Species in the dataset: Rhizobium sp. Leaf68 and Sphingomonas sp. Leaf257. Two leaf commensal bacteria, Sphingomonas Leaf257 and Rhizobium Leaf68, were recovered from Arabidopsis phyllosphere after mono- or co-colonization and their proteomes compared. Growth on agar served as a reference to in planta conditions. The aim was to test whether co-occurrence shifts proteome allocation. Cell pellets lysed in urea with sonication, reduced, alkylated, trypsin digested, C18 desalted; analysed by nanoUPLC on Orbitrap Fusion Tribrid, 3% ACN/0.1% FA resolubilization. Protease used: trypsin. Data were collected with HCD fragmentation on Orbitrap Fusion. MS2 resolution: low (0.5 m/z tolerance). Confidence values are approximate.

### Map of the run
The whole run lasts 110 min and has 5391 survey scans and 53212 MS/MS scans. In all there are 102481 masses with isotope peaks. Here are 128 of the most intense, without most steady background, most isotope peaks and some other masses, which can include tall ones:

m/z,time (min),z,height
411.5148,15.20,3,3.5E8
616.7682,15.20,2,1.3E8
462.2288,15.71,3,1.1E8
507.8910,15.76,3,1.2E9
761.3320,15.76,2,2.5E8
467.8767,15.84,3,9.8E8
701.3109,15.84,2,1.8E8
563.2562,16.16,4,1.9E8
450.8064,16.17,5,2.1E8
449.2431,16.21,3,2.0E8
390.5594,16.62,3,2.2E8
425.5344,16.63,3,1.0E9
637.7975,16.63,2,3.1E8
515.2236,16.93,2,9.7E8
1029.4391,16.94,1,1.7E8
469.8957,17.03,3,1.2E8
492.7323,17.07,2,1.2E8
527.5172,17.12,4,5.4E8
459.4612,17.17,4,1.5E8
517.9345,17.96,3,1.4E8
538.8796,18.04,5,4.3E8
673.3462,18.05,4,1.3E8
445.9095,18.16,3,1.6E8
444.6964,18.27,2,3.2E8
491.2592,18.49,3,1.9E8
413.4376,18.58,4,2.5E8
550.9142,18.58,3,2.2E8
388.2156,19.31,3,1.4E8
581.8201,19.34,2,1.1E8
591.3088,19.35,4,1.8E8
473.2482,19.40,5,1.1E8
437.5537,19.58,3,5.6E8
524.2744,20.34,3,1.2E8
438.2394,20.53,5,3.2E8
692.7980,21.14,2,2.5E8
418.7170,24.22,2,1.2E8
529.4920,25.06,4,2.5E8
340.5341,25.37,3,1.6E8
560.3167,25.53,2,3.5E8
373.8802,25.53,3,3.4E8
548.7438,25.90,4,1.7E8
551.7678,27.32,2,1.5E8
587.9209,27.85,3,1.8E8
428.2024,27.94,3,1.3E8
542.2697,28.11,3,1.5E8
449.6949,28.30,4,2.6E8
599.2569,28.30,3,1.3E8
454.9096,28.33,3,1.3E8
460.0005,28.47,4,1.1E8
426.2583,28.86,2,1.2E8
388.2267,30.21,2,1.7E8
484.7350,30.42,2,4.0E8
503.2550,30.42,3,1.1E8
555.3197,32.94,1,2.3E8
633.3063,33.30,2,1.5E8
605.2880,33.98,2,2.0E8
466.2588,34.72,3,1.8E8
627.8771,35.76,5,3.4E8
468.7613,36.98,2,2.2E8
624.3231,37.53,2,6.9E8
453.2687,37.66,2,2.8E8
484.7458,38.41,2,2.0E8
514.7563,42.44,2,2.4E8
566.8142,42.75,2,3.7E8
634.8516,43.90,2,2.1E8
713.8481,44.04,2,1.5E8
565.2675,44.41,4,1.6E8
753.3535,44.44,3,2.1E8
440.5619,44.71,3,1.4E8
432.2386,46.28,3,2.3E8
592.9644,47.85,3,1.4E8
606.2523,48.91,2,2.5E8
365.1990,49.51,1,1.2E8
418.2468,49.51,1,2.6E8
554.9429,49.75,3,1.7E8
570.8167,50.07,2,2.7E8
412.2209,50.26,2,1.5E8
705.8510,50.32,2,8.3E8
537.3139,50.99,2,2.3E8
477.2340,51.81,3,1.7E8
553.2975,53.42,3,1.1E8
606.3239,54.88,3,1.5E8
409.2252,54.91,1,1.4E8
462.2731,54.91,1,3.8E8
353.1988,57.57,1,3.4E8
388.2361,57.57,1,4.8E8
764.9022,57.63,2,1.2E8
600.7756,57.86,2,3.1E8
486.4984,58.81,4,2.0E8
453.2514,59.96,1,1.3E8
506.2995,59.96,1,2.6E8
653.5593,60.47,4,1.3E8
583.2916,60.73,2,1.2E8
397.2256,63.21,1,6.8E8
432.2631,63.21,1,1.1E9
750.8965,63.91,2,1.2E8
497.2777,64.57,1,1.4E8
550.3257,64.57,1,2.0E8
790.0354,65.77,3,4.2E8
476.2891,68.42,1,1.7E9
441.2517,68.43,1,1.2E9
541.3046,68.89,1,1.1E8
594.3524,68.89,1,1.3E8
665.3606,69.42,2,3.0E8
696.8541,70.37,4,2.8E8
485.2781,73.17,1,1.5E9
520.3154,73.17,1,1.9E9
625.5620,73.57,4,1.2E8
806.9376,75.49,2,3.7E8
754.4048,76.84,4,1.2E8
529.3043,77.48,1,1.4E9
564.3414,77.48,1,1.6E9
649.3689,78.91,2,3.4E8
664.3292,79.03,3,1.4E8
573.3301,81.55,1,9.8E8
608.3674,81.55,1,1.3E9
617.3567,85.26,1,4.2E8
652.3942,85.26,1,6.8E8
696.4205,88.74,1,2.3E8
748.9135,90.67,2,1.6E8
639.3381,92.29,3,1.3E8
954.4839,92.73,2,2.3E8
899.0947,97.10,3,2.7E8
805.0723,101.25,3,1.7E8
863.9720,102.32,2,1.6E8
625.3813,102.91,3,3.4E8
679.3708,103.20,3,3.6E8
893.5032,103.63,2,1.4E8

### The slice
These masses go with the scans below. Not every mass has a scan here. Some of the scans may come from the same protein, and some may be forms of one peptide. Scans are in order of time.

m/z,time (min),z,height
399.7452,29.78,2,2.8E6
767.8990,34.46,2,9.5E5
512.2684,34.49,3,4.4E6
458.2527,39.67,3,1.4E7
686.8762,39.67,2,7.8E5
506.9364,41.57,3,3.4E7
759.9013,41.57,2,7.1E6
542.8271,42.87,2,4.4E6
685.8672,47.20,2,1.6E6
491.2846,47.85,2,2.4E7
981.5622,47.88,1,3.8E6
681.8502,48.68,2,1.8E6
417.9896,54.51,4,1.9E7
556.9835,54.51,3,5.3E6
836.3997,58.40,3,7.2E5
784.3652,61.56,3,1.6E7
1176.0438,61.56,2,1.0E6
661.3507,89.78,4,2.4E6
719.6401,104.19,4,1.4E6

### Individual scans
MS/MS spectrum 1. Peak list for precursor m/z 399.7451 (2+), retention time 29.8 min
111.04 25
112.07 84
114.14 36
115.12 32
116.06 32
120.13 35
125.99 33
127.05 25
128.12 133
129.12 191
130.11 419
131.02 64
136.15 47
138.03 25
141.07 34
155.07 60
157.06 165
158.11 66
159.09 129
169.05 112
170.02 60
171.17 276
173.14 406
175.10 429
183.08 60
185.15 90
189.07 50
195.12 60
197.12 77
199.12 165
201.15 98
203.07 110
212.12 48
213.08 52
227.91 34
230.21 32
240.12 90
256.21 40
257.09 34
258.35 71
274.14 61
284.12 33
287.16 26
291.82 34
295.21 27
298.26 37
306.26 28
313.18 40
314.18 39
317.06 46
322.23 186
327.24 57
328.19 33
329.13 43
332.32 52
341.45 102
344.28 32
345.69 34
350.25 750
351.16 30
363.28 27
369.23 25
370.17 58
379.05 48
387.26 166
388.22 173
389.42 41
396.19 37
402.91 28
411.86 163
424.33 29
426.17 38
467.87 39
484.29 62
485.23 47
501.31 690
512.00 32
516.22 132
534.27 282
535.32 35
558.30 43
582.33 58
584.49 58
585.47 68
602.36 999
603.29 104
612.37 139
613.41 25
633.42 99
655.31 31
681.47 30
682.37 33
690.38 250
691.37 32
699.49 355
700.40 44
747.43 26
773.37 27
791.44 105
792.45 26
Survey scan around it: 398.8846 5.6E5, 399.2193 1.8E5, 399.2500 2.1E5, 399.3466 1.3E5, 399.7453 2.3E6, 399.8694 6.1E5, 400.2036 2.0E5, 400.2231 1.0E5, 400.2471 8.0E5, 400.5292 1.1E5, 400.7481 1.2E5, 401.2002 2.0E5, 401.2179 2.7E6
Match: VPTNLVR
Assignment confidence: very strong
Protein: Trigger factor (tig, A0ABU5LRN5, Sphingomonas sanguinis)
Marked peaks:
mz,ion
157.06,y1-H2O
169.05,a2
175.10,y1
197.12,b2
256.21,y2-H2O
274.14,y2
298.26,b3
350.25,y6^2
369.23,y3-H2O
387.26,y3
484.29,y4-NH3
501.31,y4
602.36,y5
603.29,y5 M+1
682.37,y6-NH3
699.49,y6
700.40,y6 M+1

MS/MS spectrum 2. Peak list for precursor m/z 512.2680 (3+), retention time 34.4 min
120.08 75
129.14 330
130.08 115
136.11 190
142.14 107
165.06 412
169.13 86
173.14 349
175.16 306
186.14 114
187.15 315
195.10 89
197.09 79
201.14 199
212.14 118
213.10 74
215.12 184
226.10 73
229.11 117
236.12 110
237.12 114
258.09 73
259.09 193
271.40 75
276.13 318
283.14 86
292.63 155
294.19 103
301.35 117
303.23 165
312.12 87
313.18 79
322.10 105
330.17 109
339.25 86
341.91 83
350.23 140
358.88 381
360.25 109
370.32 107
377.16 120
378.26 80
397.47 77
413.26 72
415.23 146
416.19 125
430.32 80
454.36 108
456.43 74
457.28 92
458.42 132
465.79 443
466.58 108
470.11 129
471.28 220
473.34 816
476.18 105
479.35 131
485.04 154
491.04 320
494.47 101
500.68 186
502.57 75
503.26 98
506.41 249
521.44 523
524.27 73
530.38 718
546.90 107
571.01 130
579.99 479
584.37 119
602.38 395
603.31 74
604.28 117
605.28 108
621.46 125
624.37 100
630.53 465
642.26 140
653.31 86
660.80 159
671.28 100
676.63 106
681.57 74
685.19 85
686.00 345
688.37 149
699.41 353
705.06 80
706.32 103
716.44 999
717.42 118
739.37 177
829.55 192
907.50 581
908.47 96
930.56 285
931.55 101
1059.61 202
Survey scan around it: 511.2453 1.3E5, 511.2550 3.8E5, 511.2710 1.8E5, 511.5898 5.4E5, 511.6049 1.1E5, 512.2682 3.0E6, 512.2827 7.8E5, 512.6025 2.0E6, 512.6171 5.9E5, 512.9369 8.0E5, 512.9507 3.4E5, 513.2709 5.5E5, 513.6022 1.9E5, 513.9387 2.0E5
Match: M[+15.9949]QTVETLNEGLKR
Assignment confidence: very strong
Protein: Trigger factor (tig, A0ABU5LRN5, Sphingomonas sanguinis)
Marked peaks:
mz,ion
120.08,a1
175.16,y1
258.09,b2-H2O
259.09,b2-NH3
276.13,b2
303.23,y2
358.88,y6^2
377.16,b3
415.23,y7^2
465.79,y8^2
473.34,y4
476.18,b4
506.41,parent-H2O^3
530.38,y9^2
579.99,y10^2
584.37,y5-H2O
602.38,y5
603.31,y5 M+1
630.53,y11^2
706.32,b6
716.44,y6
717.42,y6 M+1
829.55,y7
930.56,y8
931.55,y8 M+1
1059.61,y9

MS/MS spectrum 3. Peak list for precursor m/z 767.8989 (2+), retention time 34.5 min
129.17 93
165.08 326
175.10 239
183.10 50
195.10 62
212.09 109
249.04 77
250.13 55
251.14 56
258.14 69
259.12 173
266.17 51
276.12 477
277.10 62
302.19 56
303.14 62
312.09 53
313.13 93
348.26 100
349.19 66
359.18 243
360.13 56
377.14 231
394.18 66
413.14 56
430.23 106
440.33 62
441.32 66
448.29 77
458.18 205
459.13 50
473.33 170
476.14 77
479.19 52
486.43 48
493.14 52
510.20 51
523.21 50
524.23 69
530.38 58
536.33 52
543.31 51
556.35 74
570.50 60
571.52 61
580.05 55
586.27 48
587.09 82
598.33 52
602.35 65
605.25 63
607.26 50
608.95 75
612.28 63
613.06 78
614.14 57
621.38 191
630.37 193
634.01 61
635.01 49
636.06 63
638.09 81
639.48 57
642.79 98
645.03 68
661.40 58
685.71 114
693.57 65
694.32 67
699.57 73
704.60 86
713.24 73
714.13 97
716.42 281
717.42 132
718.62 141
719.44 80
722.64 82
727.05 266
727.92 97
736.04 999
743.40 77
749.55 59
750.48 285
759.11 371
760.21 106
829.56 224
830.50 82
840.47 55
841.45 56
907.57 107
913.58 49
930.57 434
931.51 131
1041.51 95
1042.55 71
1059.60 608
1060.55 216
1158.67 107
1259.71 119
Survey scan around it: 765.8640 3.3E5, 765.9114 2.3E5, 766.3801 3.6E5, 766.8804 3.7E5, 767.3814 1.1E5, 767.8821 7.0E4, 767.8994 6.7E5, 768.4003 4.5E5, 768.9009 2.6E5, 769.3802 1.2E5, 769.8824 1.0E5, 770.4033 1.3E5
Same neutral mass as scan 2, at another charge and at about the same time. The peaks in common include that scan's y4, y5, y6, y7, y8, y9, y9^2 and y11^2.
Match: M[+15.9949]QTVETLNEGLKR
Assignment confidence: very strong
Protein: Trigger factor (tig, A0ABU5LRN5, Sphingomonas sanguinis)
Marked peaks:
mz,ion
175.10,y1
258.14,b2-H2O
259.12,b2-NH3
276.12,b2
303.14,y2
359.18,b3-H2O
377.14,b3
448.29,a4
458.18,b4-H2O
473.33,y4
476.14,b4
530.38,y9^2
602.35,y5
605.25,b5
621.38,y11-H2O^2
630.37,y11^2
716.42,y6
717.42,y6 M+1
759.11,parent-H2O^2
829.56,y7
830.50,y7 M+1
913.58,y8-NH3
930.57,y8
931.51,y8 M+1
1041.51,y9-H2O
1059.60,y9
1060.55,y9 M+1
1158.67,y10
1259.71,y11

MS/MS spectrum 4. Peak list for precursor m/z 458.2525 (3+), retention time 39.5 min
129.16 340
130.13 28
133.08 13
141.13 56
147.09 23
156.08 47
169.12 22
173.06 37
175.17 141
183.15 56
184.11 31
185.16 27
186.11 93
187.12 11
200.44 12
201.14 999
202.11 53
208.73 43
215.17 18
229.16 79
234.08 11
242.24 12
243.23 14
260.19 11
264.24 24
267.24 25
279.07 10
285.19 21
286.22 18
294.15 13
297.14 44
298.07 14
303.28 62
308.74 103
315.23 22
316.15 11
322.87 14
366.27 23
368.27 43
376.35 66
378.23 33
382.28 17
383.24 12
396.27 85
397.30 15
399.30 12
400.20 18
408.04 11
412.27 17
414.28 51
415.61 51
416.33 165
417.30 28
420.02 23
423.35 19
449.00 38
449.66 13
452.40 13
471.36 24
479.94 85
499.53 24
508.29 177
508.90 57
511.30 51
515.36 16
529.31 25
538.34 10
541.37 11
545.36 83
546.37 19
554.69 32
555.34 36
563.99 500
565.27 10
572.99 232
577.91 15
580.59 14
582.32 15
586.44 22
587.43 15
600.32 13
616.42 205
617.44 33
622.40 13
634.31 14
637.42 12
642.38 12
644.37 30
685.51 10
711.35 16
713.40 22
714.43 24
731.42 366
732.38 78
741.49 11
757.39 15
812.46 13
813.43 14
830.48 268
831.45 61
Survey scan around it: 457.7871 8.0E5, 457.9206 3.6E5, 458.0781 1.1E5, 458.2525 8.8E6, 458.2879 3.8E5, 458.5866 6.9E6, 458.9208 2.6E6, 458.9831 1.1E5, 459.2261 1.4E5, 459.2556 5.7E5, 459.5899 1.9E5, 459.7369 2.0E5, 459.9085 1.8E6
Match: DIEGKVDAELKR
Assignment confidence: very strong
Protein: Trigger factor (tig, A0ABU5LRN5, Sphingomonas sanguinis)
Marked peaks:
mz,ion
175.17,y1
201.14,a2
229.16,b2
285.19,y2-H2O
303.28,y2
308.74,y5^2
366.27,y6^2
416.33,y3
417.30,y3 M+1
479.94,y8^2
508.29,y9^2
545.36,y4
546.37,y4 M+1
563.99,y10-H2O^2
572.99,y10^2
616.42,y5
617.44,y5 M+1
731.42,y6
732.38,y6 M+1
830.48,y7
831.45,y7 M+1

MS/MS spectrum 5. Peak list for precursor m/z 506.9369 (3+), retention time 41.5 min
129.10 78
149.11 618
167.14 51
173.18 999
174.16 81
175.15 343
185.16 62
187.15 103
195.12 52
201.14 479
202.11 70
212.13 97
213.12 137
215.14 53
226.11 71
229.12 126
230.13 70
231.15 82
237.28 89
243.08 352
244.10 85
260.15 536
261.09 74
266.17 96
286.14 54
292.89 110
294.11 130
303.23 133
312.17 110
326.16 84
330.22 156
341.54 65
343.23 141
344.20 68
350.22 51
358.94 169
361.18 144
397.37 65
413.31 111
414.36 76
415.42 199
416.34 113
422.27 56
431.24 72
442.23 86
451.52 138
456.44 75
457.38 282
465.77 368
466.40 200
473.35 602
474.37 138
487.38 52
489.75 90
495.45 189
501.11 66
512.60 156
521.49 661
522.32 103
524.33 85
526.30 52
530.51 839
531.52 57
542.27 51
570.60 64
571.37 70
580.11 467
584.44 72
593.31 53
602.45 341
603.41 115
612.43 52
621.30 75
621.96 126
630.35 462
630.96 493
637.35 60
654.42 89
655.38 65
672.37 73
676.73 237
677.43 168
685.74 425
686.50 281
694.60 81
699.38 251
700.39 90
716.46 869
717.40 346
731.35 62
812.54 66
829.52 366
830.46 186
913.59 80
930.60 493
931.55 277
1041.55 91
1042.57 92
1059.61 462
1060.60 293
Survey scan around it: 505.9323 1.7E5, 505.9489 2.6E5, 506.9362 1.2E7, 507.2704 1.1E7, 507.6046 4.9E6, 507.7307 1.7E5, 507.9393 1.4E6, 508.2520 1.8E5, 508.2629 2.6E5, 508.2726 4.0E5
Relative to scan 2, this peptide measures about 15.99 Da lighter. Recurring here: scan 2's y7, y7^2, y8, y8^2, y9, y9^2, y10^2 and y11^2. Shifted by that mass: scan 2's b2 to 260.15, b3 to 361.18.
Match: MQTVETLNEGLKR
Assignment confidence: very strong
Protein: Trigger factor (tig, A0ABU5LRN5, Sphingomonas sanguinis)
Marked peaks:
mz,ion
175.15,y1
237.28,y4^2
243.08,b2-NH3
260.15,b2
303.23,y2
343.23,b3-H2O
358.94,y6^2
361.18,b3
415.42,y7^2
416.34,y3
442.23,b4-H2O
465.77,y8^2
473.35,y4
474.37,y4 M+1
530.51,y9^2
580.11,y10^2
584.44,y5-H2O
602.45,y5
603.41,y5 M+1
630.35,y11^2
672.37,b6-H2O
694.60,y12^2
699.38,y6-NH3
700.39,y6-NH3 M+1
716.46,y6
717.40,y6 M+1
812.54,y7-NH3
829.52,y7
830.46,y7 M+1
930.60,y8
931.55,y8 M+1
1041.55,y9-H2O
1042.57,y9-NH3
1059.61,y9
1060.60,y9 M+1

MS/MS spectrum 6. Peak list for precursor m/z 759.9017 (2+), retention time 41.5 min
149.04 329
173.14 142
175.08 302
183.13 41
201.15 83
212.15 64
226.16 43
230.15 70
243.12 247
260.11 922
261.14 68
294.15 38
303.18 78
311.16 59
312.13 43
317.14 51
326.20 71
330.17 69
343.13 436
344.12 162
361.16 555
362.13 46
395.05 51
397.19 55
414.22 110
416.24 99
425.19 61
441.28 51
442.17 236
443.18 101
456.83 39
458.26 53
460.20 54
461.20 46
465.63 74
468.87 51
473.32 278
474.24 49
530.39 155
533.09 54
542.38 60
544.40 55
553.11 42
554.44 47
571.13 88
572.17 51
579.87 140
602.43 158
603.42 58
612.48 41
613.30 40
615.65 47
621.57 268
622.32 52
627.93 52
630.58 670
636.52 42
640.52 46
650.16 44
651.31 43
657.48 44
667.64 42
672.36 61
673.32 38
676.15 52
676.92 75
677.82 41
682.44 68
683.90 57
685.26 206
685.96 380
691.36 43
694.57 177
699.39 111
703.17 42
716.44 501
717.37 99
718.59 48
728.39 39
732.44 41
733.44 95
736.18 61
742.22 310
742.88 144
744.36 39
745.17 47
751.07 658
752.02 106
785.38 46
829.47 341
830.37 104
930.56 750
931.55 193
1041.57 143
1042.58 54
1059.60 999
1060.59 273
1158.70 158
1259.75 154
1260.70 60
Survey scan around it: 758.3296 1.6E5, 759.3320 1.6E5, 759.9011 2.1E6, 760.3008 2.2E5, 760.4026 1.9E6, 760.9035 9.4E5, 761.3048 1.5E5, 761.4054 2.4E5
The same neutral mass as scan 5, in a different charge state and at about the same time. Shared peaks include scan 5's y6, y7, y8, y9, y9^2, y10^2, y11^2 and y12^2.
Match: MQTVETLNEGLKR
Assignment confidence: very strong
Protein: Trigger factor (tig, A0ABU5LRN5, Sphingomonas sanguinis)
Marked peaks:
mz,ion
175.08,y1
243.12,b2-NH3
260.11,b2
303.18,y2
343.13,b3-H2O
361.16,b3
362.13,b3 M+1
416.24,y3
442.17,b4-H2O
460.20,b4
473.32,y4
474.24,y4 M+1
530.39,y9^2
571.13,b5-H2O or y10-H2O^2
579.87,y10^2
602.43,y5
603.42,y5 M+1
621.57,y11-H2O^2
630.58,y11^2
672.36,b6-H2O
694.57,y12^2
699.39,y6-NH3
716.44,y6
717.37,y6 M+1
751.07,parent-H2O^2
785.38,b7-H2O
829.47,y7
830.37,y7 M+1
930.56,y8
931.55,y8 M+1
1041.57,y9-H2O
1059.60,y9
1060.59,y9 M+1
1158.70,y10
1259.75,y11
1260.70,y11 M+1

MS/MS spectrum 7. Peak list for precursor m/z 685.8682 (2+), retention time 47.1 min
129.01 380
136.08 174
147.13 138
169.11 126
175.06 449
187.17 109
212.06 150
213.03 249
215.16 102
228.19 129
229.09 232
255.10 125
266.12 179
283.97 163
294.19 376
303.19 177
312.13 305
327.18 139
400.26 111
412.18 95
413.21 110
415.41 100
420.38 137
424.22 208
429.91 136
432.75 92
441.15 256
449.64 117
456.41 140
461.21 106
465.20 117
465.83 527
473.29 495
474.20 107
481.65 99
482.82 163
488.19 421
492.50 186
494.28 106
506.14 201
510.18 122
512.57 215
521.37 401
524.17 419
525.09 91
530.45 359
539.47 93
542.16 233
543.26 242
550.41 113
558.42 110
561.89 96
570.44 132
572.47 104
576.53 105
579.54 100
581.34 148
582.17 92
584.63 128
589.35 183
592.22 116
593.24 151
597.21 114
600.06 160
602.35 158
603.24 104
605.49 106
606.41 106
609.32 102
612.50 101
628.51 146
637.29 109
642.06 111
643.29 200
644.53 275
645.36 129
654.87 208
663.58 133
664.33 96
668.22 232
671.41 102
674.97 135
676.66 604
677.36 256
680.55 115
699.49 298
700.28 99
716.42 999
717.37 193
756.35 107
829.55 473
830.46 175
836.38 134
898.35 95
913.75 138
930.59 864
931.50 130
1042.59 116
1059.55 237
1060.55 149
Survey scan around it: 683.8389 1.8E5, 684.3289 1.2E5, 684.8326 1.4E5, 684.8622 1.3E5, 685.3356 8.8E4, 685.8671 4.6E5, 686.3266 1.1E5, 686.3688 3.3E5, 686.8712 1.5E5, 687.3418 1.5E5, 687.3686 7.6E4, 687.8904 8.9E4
Against scan 6, the neutral mass is about 148.07 Da lighter. The peaks in common include scan 6's y2, y4, y5, y6, y7, y8, y9 and y9^2. Shifted by that mass: that scan's b3 to 213.03 (b2 here), b4 to 312.13 (b3 here).
Match: [-17.0265]-QTVETLNEGLKR
Assignment confidence: very strong
Protein: Trigger factor (tig, A0ABU5LRN5, Sphingomonas sanguinis)
Marked peaks:
mz,ion
175.06,y1
213.03,b2
294.19,b3-H2O
303.19,y2
312.13,b3
413.21,a4
415.41,y7^2
424.22,b4-NH3
441.15,b4
465.83,y8^2
473.29,y4
474.20,y4 M+1
524.17,b5-H2O
525.09,b5-H2O M+1
530.45,y9^2
542.16,b5
602.35,y5
637.29,b6-H2O
676.66,parent-H2O^2
716.42,y6
717.37,y6 M+1
829.55,y7
830.46,y7 M+1
898.35,b8
930.59,y8
931.50,y8 M+1
1059.55,y9
1060.55,y9 M+1

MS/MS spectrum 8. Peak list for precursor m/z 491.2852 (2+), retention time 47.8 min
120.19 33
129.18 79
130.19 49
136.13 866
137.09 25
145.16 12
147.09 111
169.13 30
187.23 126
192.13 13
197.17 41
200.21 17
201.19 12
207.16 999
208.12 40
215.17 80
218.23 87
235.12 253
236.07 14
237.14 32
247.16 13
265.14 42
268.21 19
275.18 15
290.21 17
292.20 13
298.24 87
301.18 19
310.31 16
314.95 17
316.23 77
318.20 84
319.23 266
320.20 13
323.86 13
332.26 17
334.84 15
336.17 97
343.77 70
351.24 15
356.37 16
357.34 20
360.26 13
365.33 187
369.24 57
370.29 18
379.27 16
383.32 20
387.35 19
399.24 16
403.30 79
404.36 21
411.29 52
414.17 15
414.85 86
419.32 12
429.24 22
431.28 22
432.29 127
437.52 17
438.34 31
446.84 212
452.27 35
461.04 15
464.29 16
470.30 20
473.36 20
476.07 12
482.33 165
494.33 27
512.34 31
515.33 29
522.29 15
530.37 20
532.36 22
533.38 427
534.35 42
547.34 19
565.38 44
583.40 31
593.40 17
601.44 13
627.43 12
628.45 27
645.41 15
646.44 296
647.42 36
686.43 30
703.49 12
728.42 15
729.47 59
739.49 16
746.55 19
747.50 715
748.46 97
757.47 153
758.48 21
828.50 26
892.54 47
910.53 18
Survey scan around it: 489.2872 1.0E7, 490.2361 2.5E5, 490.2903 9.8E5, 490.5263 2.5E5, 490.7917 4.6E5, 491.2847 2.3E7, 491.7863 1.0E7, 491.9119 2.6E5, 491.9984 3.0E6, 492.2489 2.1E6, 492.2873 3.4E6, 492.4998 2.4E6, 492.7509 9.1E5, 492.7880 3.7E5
Match: AYTLTITAK
Assignment confidence: very strong
Protein: Trigger factor (tig, A0ABU5LRN5, Sphingomonas sanguinis)
Marked peaks:
mz,ion
129.18,y1-H2O
136.13,immonium Y
147.09,y1
207.16,a2
218.23,y2
235.12,b2
318.20,b3-H2O
319.23,y3
336.17,b3
365.33,y7-H2O^2
431.28,b4-H2O
432.29,y4
446.84,y8-H2O^2
482.33,parent-H2O^2
515.33,y5-H2O
532.36,b5-H2O
533.38,y5
534.35,y5 M+1
628.45,y6-H2O
646.44,y6
647.42,y6 M+1
729.47,y7-H2O
747.50,y7
748.46,y7 M+1
892.54,y8-H2O

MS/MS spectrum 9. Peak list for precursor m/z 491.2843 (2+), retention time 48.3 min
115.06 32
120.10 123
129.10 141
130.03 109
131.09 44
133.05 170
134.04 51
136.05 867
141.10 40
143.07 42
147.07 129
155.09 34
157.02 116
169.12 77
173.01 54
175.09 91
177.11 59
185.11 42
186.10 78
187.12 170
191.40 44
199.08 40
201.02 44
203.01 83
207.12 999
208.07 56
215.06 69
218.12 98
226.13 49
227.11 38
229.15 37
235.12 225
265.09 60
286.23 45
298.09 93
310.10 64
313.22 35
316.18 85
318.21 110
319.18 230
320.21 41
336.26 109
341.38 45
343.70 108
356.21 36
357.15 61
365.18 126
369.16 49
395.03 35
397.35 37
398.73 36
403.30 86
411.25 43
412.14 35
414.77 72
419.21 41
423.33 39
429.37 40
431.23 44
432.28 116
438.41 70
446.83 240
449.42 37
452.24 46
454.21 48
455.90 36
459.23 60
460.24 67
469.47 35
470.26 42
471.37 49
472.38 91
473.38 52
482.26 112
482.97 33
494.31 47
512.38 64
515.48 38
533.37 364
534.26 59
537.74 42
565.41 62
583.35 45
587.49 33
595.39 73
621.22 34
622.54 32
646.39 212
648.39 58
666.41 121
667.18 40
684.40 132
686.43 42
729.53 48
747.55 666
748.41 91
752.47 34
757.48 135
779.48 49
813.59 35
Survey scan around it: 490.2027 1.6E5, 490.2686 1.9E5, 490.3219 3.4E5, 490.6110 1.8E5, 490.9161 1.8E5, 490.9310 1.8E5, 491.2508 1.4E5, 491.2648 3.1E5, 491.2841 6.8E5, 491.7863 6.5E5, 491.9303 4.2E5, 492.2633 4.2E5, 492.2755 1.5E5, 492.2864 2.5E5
The same precursor as scan 8 and at about the same time. Recurring here: scan 8's b3, y1, y2, y3, y4, y5, y6 and y7.
Match: AYTLTITAK
Assignment confidence: very strong
Protein: Trigger factor (tig, A0ABU5LRN5, Sphingomonas sanguinis)
Marked peaks:
mz,ion
129.10,y1-H2O
136.05,immonium Y
147.07,y1
207.12,a2
218.12,y2
235.12,b2
318.21,b3-H2O
319.18,y3
336.26,b3
431.23,b4-H2O
432.28,y4
482.26,parent-H2O^2
533.37,y5
534.26,y5 M+1
646.39,y6
747.55,y7
748.41,y7 M+1

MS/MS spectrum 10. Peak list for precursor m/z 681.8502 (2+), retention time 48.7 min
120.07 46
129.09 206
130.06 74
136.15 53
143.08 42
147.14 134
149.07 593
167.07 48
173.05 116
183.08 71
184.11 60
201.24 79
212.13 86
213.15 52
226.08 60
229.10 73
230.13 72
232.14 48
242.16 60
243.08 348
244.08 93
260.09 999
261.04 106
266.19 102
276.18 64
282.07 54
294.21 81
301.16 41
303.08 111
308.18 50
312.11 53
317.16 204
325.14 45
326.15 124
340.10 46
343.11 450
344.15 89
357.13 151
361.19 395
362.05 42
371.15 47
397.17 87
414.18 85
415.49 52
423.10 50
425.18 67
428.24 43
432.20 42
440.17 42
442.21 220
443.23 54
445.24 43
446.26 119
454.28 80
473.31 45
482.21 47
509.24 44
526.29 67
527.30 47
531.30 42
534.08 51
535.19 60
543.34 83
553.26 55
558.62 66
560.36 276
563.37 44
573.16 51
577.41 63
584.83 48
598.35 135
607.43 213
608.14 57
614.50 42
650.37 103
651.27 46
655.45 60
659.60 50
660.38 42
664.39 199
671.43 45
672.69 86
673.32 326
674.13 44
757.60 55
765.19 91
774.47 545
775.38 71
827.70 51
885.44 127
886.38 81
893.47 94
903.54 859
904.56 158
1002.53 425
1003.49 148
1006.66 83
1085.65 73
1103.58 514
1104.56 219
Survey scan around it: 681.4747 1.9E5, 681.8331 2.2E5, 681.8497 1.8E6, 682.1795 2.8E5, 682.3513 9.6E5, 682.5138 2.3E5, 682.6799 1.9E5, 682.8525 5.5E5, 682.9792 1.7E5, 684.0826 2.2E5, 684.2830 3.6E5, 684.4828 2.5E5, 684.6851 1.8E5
Against scan 6, this peptide measures about 156.10 Da lighter. The peaks in common include scan 6's b2 and b3. Shifted by that mass: that scan's y2 to 147.14 (y1 here), y4 to 317.16 (y3 here), y5 to 446.26 (y4 here), y6 to 560.36 (y5 here), y8 to 774.47 (y7 here).
Match: MQTVETLNEGLK
Assignment confidence: very strong
Protein: Trigger factor (tig, A0ABU5LRN5, Sphingomonas sanguinis)
Marked peaks:
mz,ion
129.09,y1-H2O
147.14,y1
232.14,a2
243.08,b2-NH3
260.09,b2
317.16,y3
343.11,b3-H2O
361.19,b3
362.05,b3 M+1
428.24,y4-H2O
432.20,a4
442.21,b4-H2O
446.26,y4
543.34,y5-NH3 or y10-H2O^2
560.36,y5
607.43,y11-H2O^2
655.45,y6-H2O
672.69,parent-H2O^2
774.47,y7
885.44,y8-H2O
886.38,y8-H2O M+1
903.54,y8
904.56,y8 M+1
1002.53,y9
1003.49,y9 M+1
1103.58,y10
1104.56,y10 M+1

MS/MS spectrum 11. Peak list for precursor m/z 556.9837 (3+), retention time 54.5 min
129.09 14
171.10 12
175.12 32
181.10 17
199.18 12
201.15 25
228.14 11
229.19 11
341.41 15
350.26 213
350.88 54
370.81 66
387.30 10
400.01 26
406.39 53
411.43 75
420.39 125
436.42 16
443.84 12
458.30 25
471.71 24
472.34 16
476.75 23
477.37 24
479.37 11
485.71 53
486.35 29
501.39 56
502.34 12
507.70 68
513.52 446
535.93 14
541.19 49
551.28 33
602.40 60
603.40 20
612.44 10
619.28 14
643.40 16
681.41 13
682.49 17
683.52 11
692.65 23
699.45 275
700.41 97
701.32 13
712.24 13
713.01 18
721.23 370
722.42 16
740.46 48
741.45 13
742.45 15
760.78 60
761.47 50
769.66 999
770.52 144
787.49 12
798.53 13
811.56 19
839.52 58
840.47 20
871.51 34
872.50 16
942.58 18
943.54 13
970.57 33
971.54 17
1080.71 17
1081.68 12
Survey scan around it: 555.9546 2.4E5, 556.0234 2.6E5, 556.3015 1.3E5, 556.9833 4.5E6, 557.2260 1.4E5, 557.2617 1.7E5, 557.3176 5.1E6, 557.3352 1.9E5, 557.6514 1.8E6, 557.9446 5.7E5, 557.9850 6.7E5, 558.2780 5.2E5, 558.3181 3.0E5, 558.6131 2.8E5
Against scan 1, the neutral mass is about 870.45 Da heavier. The peaks in common include that scan's y1, y4, y5, y6 and y6^2.
Match: MPGFRPGKVPTNLVR
Assignment confidence: very strong
Protein: Trigger factor (tig, A0ABU5LRN5, Sphingomonas sanguinis)
Marked peaks:
mz,ion
175.12,y1
201.15,a2
350.26,y6^2
400.01,y7^2
476.75,b9-H2O^2
485.71,b9^2
501.39,y4
502.34,y4 M+1
513.52,y14^3
602.40,y5
603.40,y5 M+1
692.65,y12^2
699.45,y6
700.41,y6 M+1
721.23,y13^2
769.66,y14^2
871.51,b8
872.50,b8 M+1
970.57,b9
971.54,b9 M+1

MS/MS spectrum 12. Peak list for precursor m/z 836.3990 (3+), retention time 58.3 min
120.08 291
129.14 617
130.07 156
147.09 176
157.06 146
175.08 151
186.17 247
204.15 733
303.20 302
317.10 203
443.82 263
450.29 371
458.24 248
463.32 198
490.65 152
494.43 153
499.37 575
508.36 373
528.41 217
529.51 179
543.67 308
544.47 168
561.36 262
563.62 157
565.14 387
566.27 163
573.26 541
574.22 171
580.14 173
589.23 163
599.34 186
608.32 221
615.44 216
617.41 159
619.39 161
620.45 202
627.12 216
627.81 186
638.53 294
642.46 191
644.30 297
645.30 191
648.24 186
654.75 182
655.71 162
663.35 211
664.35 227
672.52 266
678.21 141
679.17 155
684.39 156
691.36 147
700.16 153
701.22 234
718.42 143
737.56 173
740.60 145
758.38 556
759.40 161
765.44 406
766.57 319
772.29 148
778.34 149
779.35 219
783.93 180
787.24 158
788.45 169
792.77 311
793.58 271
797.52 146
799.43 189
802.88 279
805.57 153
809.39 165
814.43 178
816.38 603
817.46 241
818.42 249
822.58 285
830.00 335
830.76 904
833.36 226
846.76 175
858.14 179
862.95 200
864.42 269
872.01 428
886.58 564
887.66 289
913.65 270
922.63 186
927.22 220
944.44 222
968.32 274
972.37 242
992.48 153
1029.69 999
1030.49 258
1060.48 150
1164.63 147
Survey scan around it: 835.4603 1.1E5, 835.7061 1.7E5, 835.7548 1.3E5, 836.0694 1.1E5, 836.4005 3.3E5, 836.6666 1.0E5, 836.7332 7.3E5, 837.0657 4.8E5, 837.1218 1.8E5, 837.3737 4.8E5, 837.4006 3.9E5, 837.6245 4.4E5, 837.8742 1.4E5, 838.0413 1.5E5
Match: RWDDAGDKAAEQGDQVTVDFVGK
Assignment confidence: very strong
Protein: Trigger factor (tig, A0ABU5LRN5, Sphingomonas sanguinis)
Marked peaks:
mz,ion
120.08,immonium F
129.14,a1 or y1-H2O
147.09,y1
186.17,y2-H2O
204.15,y2
303.20,y3
450.29,y4
458.24,b3
508.36,b9^2
543.67,b10^2
573.26,b4
574.22,b4 M+1
608.32,b11^2
644.30,b5
664.35,y6
672.52,b12^2
758.38,b14^2
765.44,y7
816.38,b7
817.46,b7 M+1
822.58,b15^2
830.76,parent-H2O^3
864.42,y8
872.01,b16^2
922.63,b17^2
944.44,b8
992.48,y9
1029.69,b19^2
1164.63,y11

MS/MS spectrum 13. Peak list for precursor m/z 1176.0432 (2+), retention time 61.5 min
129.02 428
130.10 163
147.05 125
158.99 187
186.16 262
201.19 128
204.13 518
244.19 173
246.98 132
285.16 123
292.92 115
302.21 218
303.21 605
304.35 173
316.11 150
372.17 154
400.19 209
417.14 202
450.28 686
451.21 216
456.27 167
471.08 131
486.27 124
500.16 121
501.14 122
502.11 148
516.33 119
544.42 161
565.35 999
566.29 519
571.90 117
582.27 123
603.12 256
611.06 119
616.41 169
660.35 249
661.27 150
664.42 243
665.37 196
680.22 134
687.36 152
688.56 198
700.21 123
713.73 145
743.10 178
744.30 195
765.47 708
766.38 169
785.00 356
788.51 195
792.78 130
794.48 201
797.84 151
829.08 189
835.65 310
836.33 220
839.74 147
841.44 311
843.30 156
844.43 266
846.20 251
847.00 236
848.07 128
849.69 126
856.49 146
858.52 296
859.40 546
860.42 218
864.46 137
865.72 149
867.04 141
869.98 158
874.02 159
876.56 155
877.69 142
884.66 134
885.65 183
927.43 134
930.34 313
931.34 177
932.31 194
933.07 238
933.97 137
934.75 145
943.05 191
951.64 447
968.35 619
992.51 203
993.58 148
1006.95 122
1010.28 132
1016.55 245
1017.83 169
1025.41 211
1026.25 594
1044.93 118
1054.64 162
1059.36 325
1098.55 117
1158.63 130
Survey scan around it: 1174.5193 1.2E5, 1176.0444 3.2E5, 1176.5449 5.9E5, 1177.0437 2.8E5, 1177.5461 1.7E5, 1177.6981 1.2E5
Compared with scan 12, this peptide measures about 156.10 Da lighter. The peaks in common include that scan's y1, y2, y3, y4, y6, y7, y8 and y9. Moved by the same mass, divided by the ion's charge: that scan's b3 to 302.21 (b2 here), b4 to 417.14 (b3 here), b7 to 660.35 (b6 here), b19^2 to 951.64 (b18^2 here).
Match: WDDAGDKAAEQGDQVTVDFVGK
Assignment confidence: very strong
Protein: Trigger factor (tig, A0ABU5LRN5, Sphingomonas sanguinis)
Marked peaks:
mz,ion
129.02,y1-H2O
147.05,y1
186.16,y2-H2O
204.13,y2
302.21,b2
303.21,y3
417.14,b3
450.28,y4
451.21,y4 M+1
565.35,y5
660.35,b6
664.42,y6
765.47,y7
766.38,y7 M+1
841.44,b8-H2O
859.40,b8
860.42,b8 M+1
864.46,y8
930.34,b9
931.34,b9 M+1
951.64,b18^2
968.35,y19^2
992.51,y9
993.58,y9 M+1
1059.36,b10

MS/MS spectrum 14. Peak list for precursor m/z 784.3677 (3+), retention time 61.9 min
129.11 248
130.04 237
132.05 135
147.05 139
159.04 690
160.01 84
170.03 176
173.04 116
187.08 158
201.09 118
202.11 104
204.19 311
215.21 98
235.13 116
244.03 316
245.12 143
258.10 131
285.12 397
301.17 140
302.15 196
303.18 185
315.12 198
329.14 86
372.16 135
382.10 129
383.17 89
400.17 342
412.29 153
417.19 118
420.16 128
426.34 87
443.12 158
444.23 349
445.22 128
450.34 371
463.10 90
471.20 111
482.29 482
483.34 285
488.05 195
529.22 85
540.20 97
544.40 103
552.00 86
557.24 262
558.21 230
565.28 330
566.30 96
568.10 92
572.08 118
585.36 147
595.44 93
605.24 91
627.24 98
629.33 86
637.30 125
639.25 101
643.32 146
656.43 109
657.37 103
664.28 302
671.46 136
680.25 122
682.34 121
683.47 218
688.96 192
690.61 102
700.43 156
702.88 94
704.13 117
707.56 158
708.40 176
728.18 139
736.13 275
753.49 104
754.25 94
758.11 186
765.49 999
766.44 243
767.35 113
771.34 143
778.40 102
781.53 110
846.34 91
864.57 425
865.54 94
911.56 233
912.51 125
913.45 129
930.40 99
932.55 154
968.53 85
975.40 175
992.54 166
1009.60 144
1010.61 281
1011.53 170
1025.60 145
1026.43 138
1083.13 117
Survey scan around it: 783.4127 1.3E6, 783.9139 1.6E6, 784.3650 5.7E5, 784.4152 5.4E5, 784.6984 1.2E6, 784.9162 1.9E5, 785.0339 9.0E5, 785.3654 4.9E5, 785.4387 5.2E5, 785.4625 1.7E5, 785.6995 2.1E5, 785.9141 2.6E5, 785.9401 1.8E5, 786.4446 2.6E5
The same neutral mass as scan 13, at another charge and at about the same time. Recurring here: scan 13's b9, y2, y4, y5, y6, y7, y8 and y9.
Match: WDDAGDKAAEQGDQVTVDFVGK
Assignment confidence: very strong
Protein: Trigger factor (tig, A0ABU5LRN5, Sphingomonas sanguinis)
Marked peaks:
mz,ion
129.11,y1-H2O
159.04,immonium W
204.19,y2
302.15,b2
417.19,b3
450.34,y4
565.28,y5
566.30,y5 M+1
664.28,y6
680.25,b13^2
765.49,y7
766.44,y7 M+1
771.34,b7-NH3
864.57,y8
865.54,y8 M+1
913.45,b9-NH3
930.40,b9
932.55,y18^2
992.54,y9
1083.13,y21^2

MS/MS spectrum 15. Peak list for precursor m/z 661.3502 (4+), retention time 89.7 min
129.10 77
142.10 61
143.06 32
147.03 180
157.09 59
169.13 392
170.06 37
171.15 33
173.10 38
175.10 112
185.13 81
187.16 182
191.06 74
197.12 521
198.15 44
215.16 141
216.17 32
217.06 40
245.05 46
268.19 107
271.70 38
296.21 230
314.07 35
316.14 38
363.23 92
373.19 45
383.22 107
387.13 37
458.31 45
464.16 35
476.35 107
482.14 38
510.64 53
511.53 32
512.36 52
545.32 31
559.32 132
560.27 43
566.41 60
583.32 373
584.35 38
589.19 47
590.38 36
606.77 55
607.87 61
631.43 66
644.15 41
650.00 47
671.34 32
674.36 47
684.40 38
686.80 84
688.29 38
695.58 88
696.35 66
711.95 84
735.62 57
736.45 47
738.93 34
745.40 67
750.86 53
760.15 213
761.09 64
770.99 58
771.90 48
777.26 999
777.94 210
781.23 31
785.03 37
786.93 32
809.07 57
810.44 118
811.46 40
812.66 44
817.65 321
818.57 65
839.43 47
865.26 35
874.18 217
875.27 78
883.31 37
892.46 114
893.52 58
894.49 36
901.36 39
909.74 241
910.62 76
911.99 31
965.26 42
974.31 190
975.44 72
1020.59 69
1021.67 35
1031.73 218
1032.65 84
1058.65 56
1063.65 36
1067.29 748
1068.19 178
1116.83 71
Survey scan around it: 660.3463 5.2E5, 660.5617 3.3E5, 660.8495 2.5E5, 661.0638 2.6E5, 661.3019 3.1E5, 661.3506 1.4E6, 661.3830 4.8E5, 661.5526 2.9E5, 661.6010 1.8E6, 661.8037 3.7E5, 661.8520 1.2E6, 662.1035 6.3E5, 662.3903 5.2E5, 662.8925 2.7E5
Match: LTVPVADE[+14.0157]AVDEQLQKFADQQKR
Assignment confidence: weak
Lower-ranked matches: LTVPVADEAVD[+14.0157]EQLQKFADQQKR - very weak; LTVPVAD[+14.0157]EAVDEQLQKFADQQKR - very weak
These differ only in where the modification sits.
Protein: Trigger factor (tig, A0ABU5LRN5, Sphingomonas sanguinis)
Marked peaks for the leading candidate:
mz,ion
175.10,y1
187.16,a2
197.12,b2-H2O
215.16,b2
296.21,b3-H2O
314.07,b3
383.22,a4
559.32,y4
560.27,y4 M+1
674.36,y5
695.58,y11^2
711.95,y18^3
745.40,y6
760.15,y12^2
777.26,y20^3
810.44,y21^3
817.65,y13^2
839.43,b8
892.46,y7
893.52,y7 M+1
974.31,y16^2
1020.59,y8
1021.67,y8 M+1
1031.73,y17^2
1067.29,y18^2

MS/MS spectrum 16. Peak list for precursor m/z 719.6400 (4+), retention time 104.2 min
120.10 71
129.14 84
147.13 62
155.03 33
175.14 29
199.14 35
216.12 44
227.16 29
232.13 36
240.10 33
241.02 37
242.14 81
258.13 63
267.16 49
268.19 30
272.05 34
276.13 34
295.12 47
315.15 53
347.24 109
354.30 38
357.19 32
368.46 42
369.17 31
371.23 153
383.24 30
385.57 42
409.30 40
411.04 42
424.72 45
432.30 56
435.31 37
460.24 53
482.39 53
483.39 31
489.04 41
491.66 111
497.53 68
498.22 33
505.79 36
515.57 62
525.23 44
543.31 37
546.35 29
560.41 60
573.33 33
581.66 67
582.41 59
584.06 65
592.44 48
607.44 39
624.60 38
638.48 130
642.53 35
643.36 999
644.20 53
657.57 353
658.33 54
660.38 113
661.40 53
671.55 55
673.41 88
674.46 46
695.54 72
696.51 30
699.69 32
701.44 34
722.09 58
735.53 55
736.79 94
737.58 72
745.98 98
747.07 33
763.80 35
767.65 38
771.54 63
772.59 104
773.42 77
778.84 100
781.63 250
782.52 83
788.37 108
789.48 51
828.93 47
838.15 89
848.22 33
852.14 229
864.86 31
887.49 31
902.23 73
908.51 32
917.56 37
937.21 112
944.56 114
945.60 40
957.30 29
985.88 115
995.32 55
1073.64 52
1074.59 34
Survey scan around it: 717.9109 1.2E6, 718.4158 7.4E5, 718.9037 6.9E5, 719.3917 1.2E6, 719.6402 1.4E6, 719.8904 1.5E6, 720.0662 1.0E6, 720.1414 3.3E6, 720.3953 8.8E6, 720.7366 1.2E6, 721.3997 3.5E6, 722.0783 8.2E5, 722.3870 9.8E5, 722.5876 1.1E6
Match: KMHGPALLQDALNTALQEGVQSLIAEK
Assignment confidence: very strong
Protein: Trigger factor (tig, A0ABU5LRN5, Sphingomonas sanguinis)
Marked peaks:
mz,ion
129.14,y1-H2O
147.13,y1
232.13,a2
242.14,b2-H2O
347.24,y3
369.17,a3
460.24,y4
573.33,y5
638.48,b12^2
643.36,y6-NH3
644.20,y6-NH3 M+1
660.38,y6
661.40,y6 M+1
736.79,b14-H2O^2
745.98,b14^2
772.59,b15-H2O^2
781.63,b15^2
788.37,y7
789.48,y7 M+1
838.15,b16^2
887.49,y8
944.56,y9
945.60,y9 M+1

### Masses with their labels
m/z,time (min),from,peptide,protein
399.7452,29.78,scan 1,VPTNLVR,tig
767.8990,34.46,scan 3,M[+15.9949]QTVETLNEGLKR,tig
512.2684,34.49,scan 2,M[+15.9949]QTVETLNEGLKR,tig
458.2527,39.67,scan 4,DIEGKVDAELKR,tig
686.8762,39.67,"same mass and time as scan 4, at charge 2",DIEGKVDAELKR,tig
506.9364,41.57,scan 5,MQTVETLNEGLKR,tig
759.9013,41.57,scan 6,MQTVETLNEGLKR,tig
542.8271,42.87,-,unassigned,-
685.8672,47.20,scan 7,[-17.0265]-QTVETLNEGLKR,tig
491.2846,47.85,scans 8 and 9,AYTLTITAK,tig
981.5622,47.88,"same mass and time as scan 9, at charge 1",AYTLTITAK,tig
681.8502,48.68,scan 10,MQTVETLNEGLK,tig
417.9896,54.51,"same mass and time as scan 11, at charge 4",MPGFRPGKVPTNLVR,tig
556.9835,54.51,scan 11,MPGFRPGKVPTNLVR,tig
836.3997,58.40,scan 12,RWDDAGDKAAEQGDQVTVDFVGK,tig
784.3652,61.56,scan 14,WDDAGDKAAEQGDQVTVDFVGK,tig
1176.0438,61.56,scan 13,WDDAGDKAAEQGDQVTVDFVGK,tig
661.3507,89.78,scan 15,LTVPVADE[+14.0157]AVDEQLQKFADQQKR (site uncertain),tig
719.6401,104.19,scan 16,KMHGPALLQDALNTALQEGVQSLIAEK,tig

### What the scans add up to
- Scans 1, 2, 3, 4, 5, 6, 7, 8, 9, 10, 11, 12, 13, 14, 15 and 16: 11 peptides of Trigger factor (tig, A0ABU5LRN5, Sphingomonas sanguinis). These scans cover residues 1-34, 41-82 and 129-173 of its 550 residues.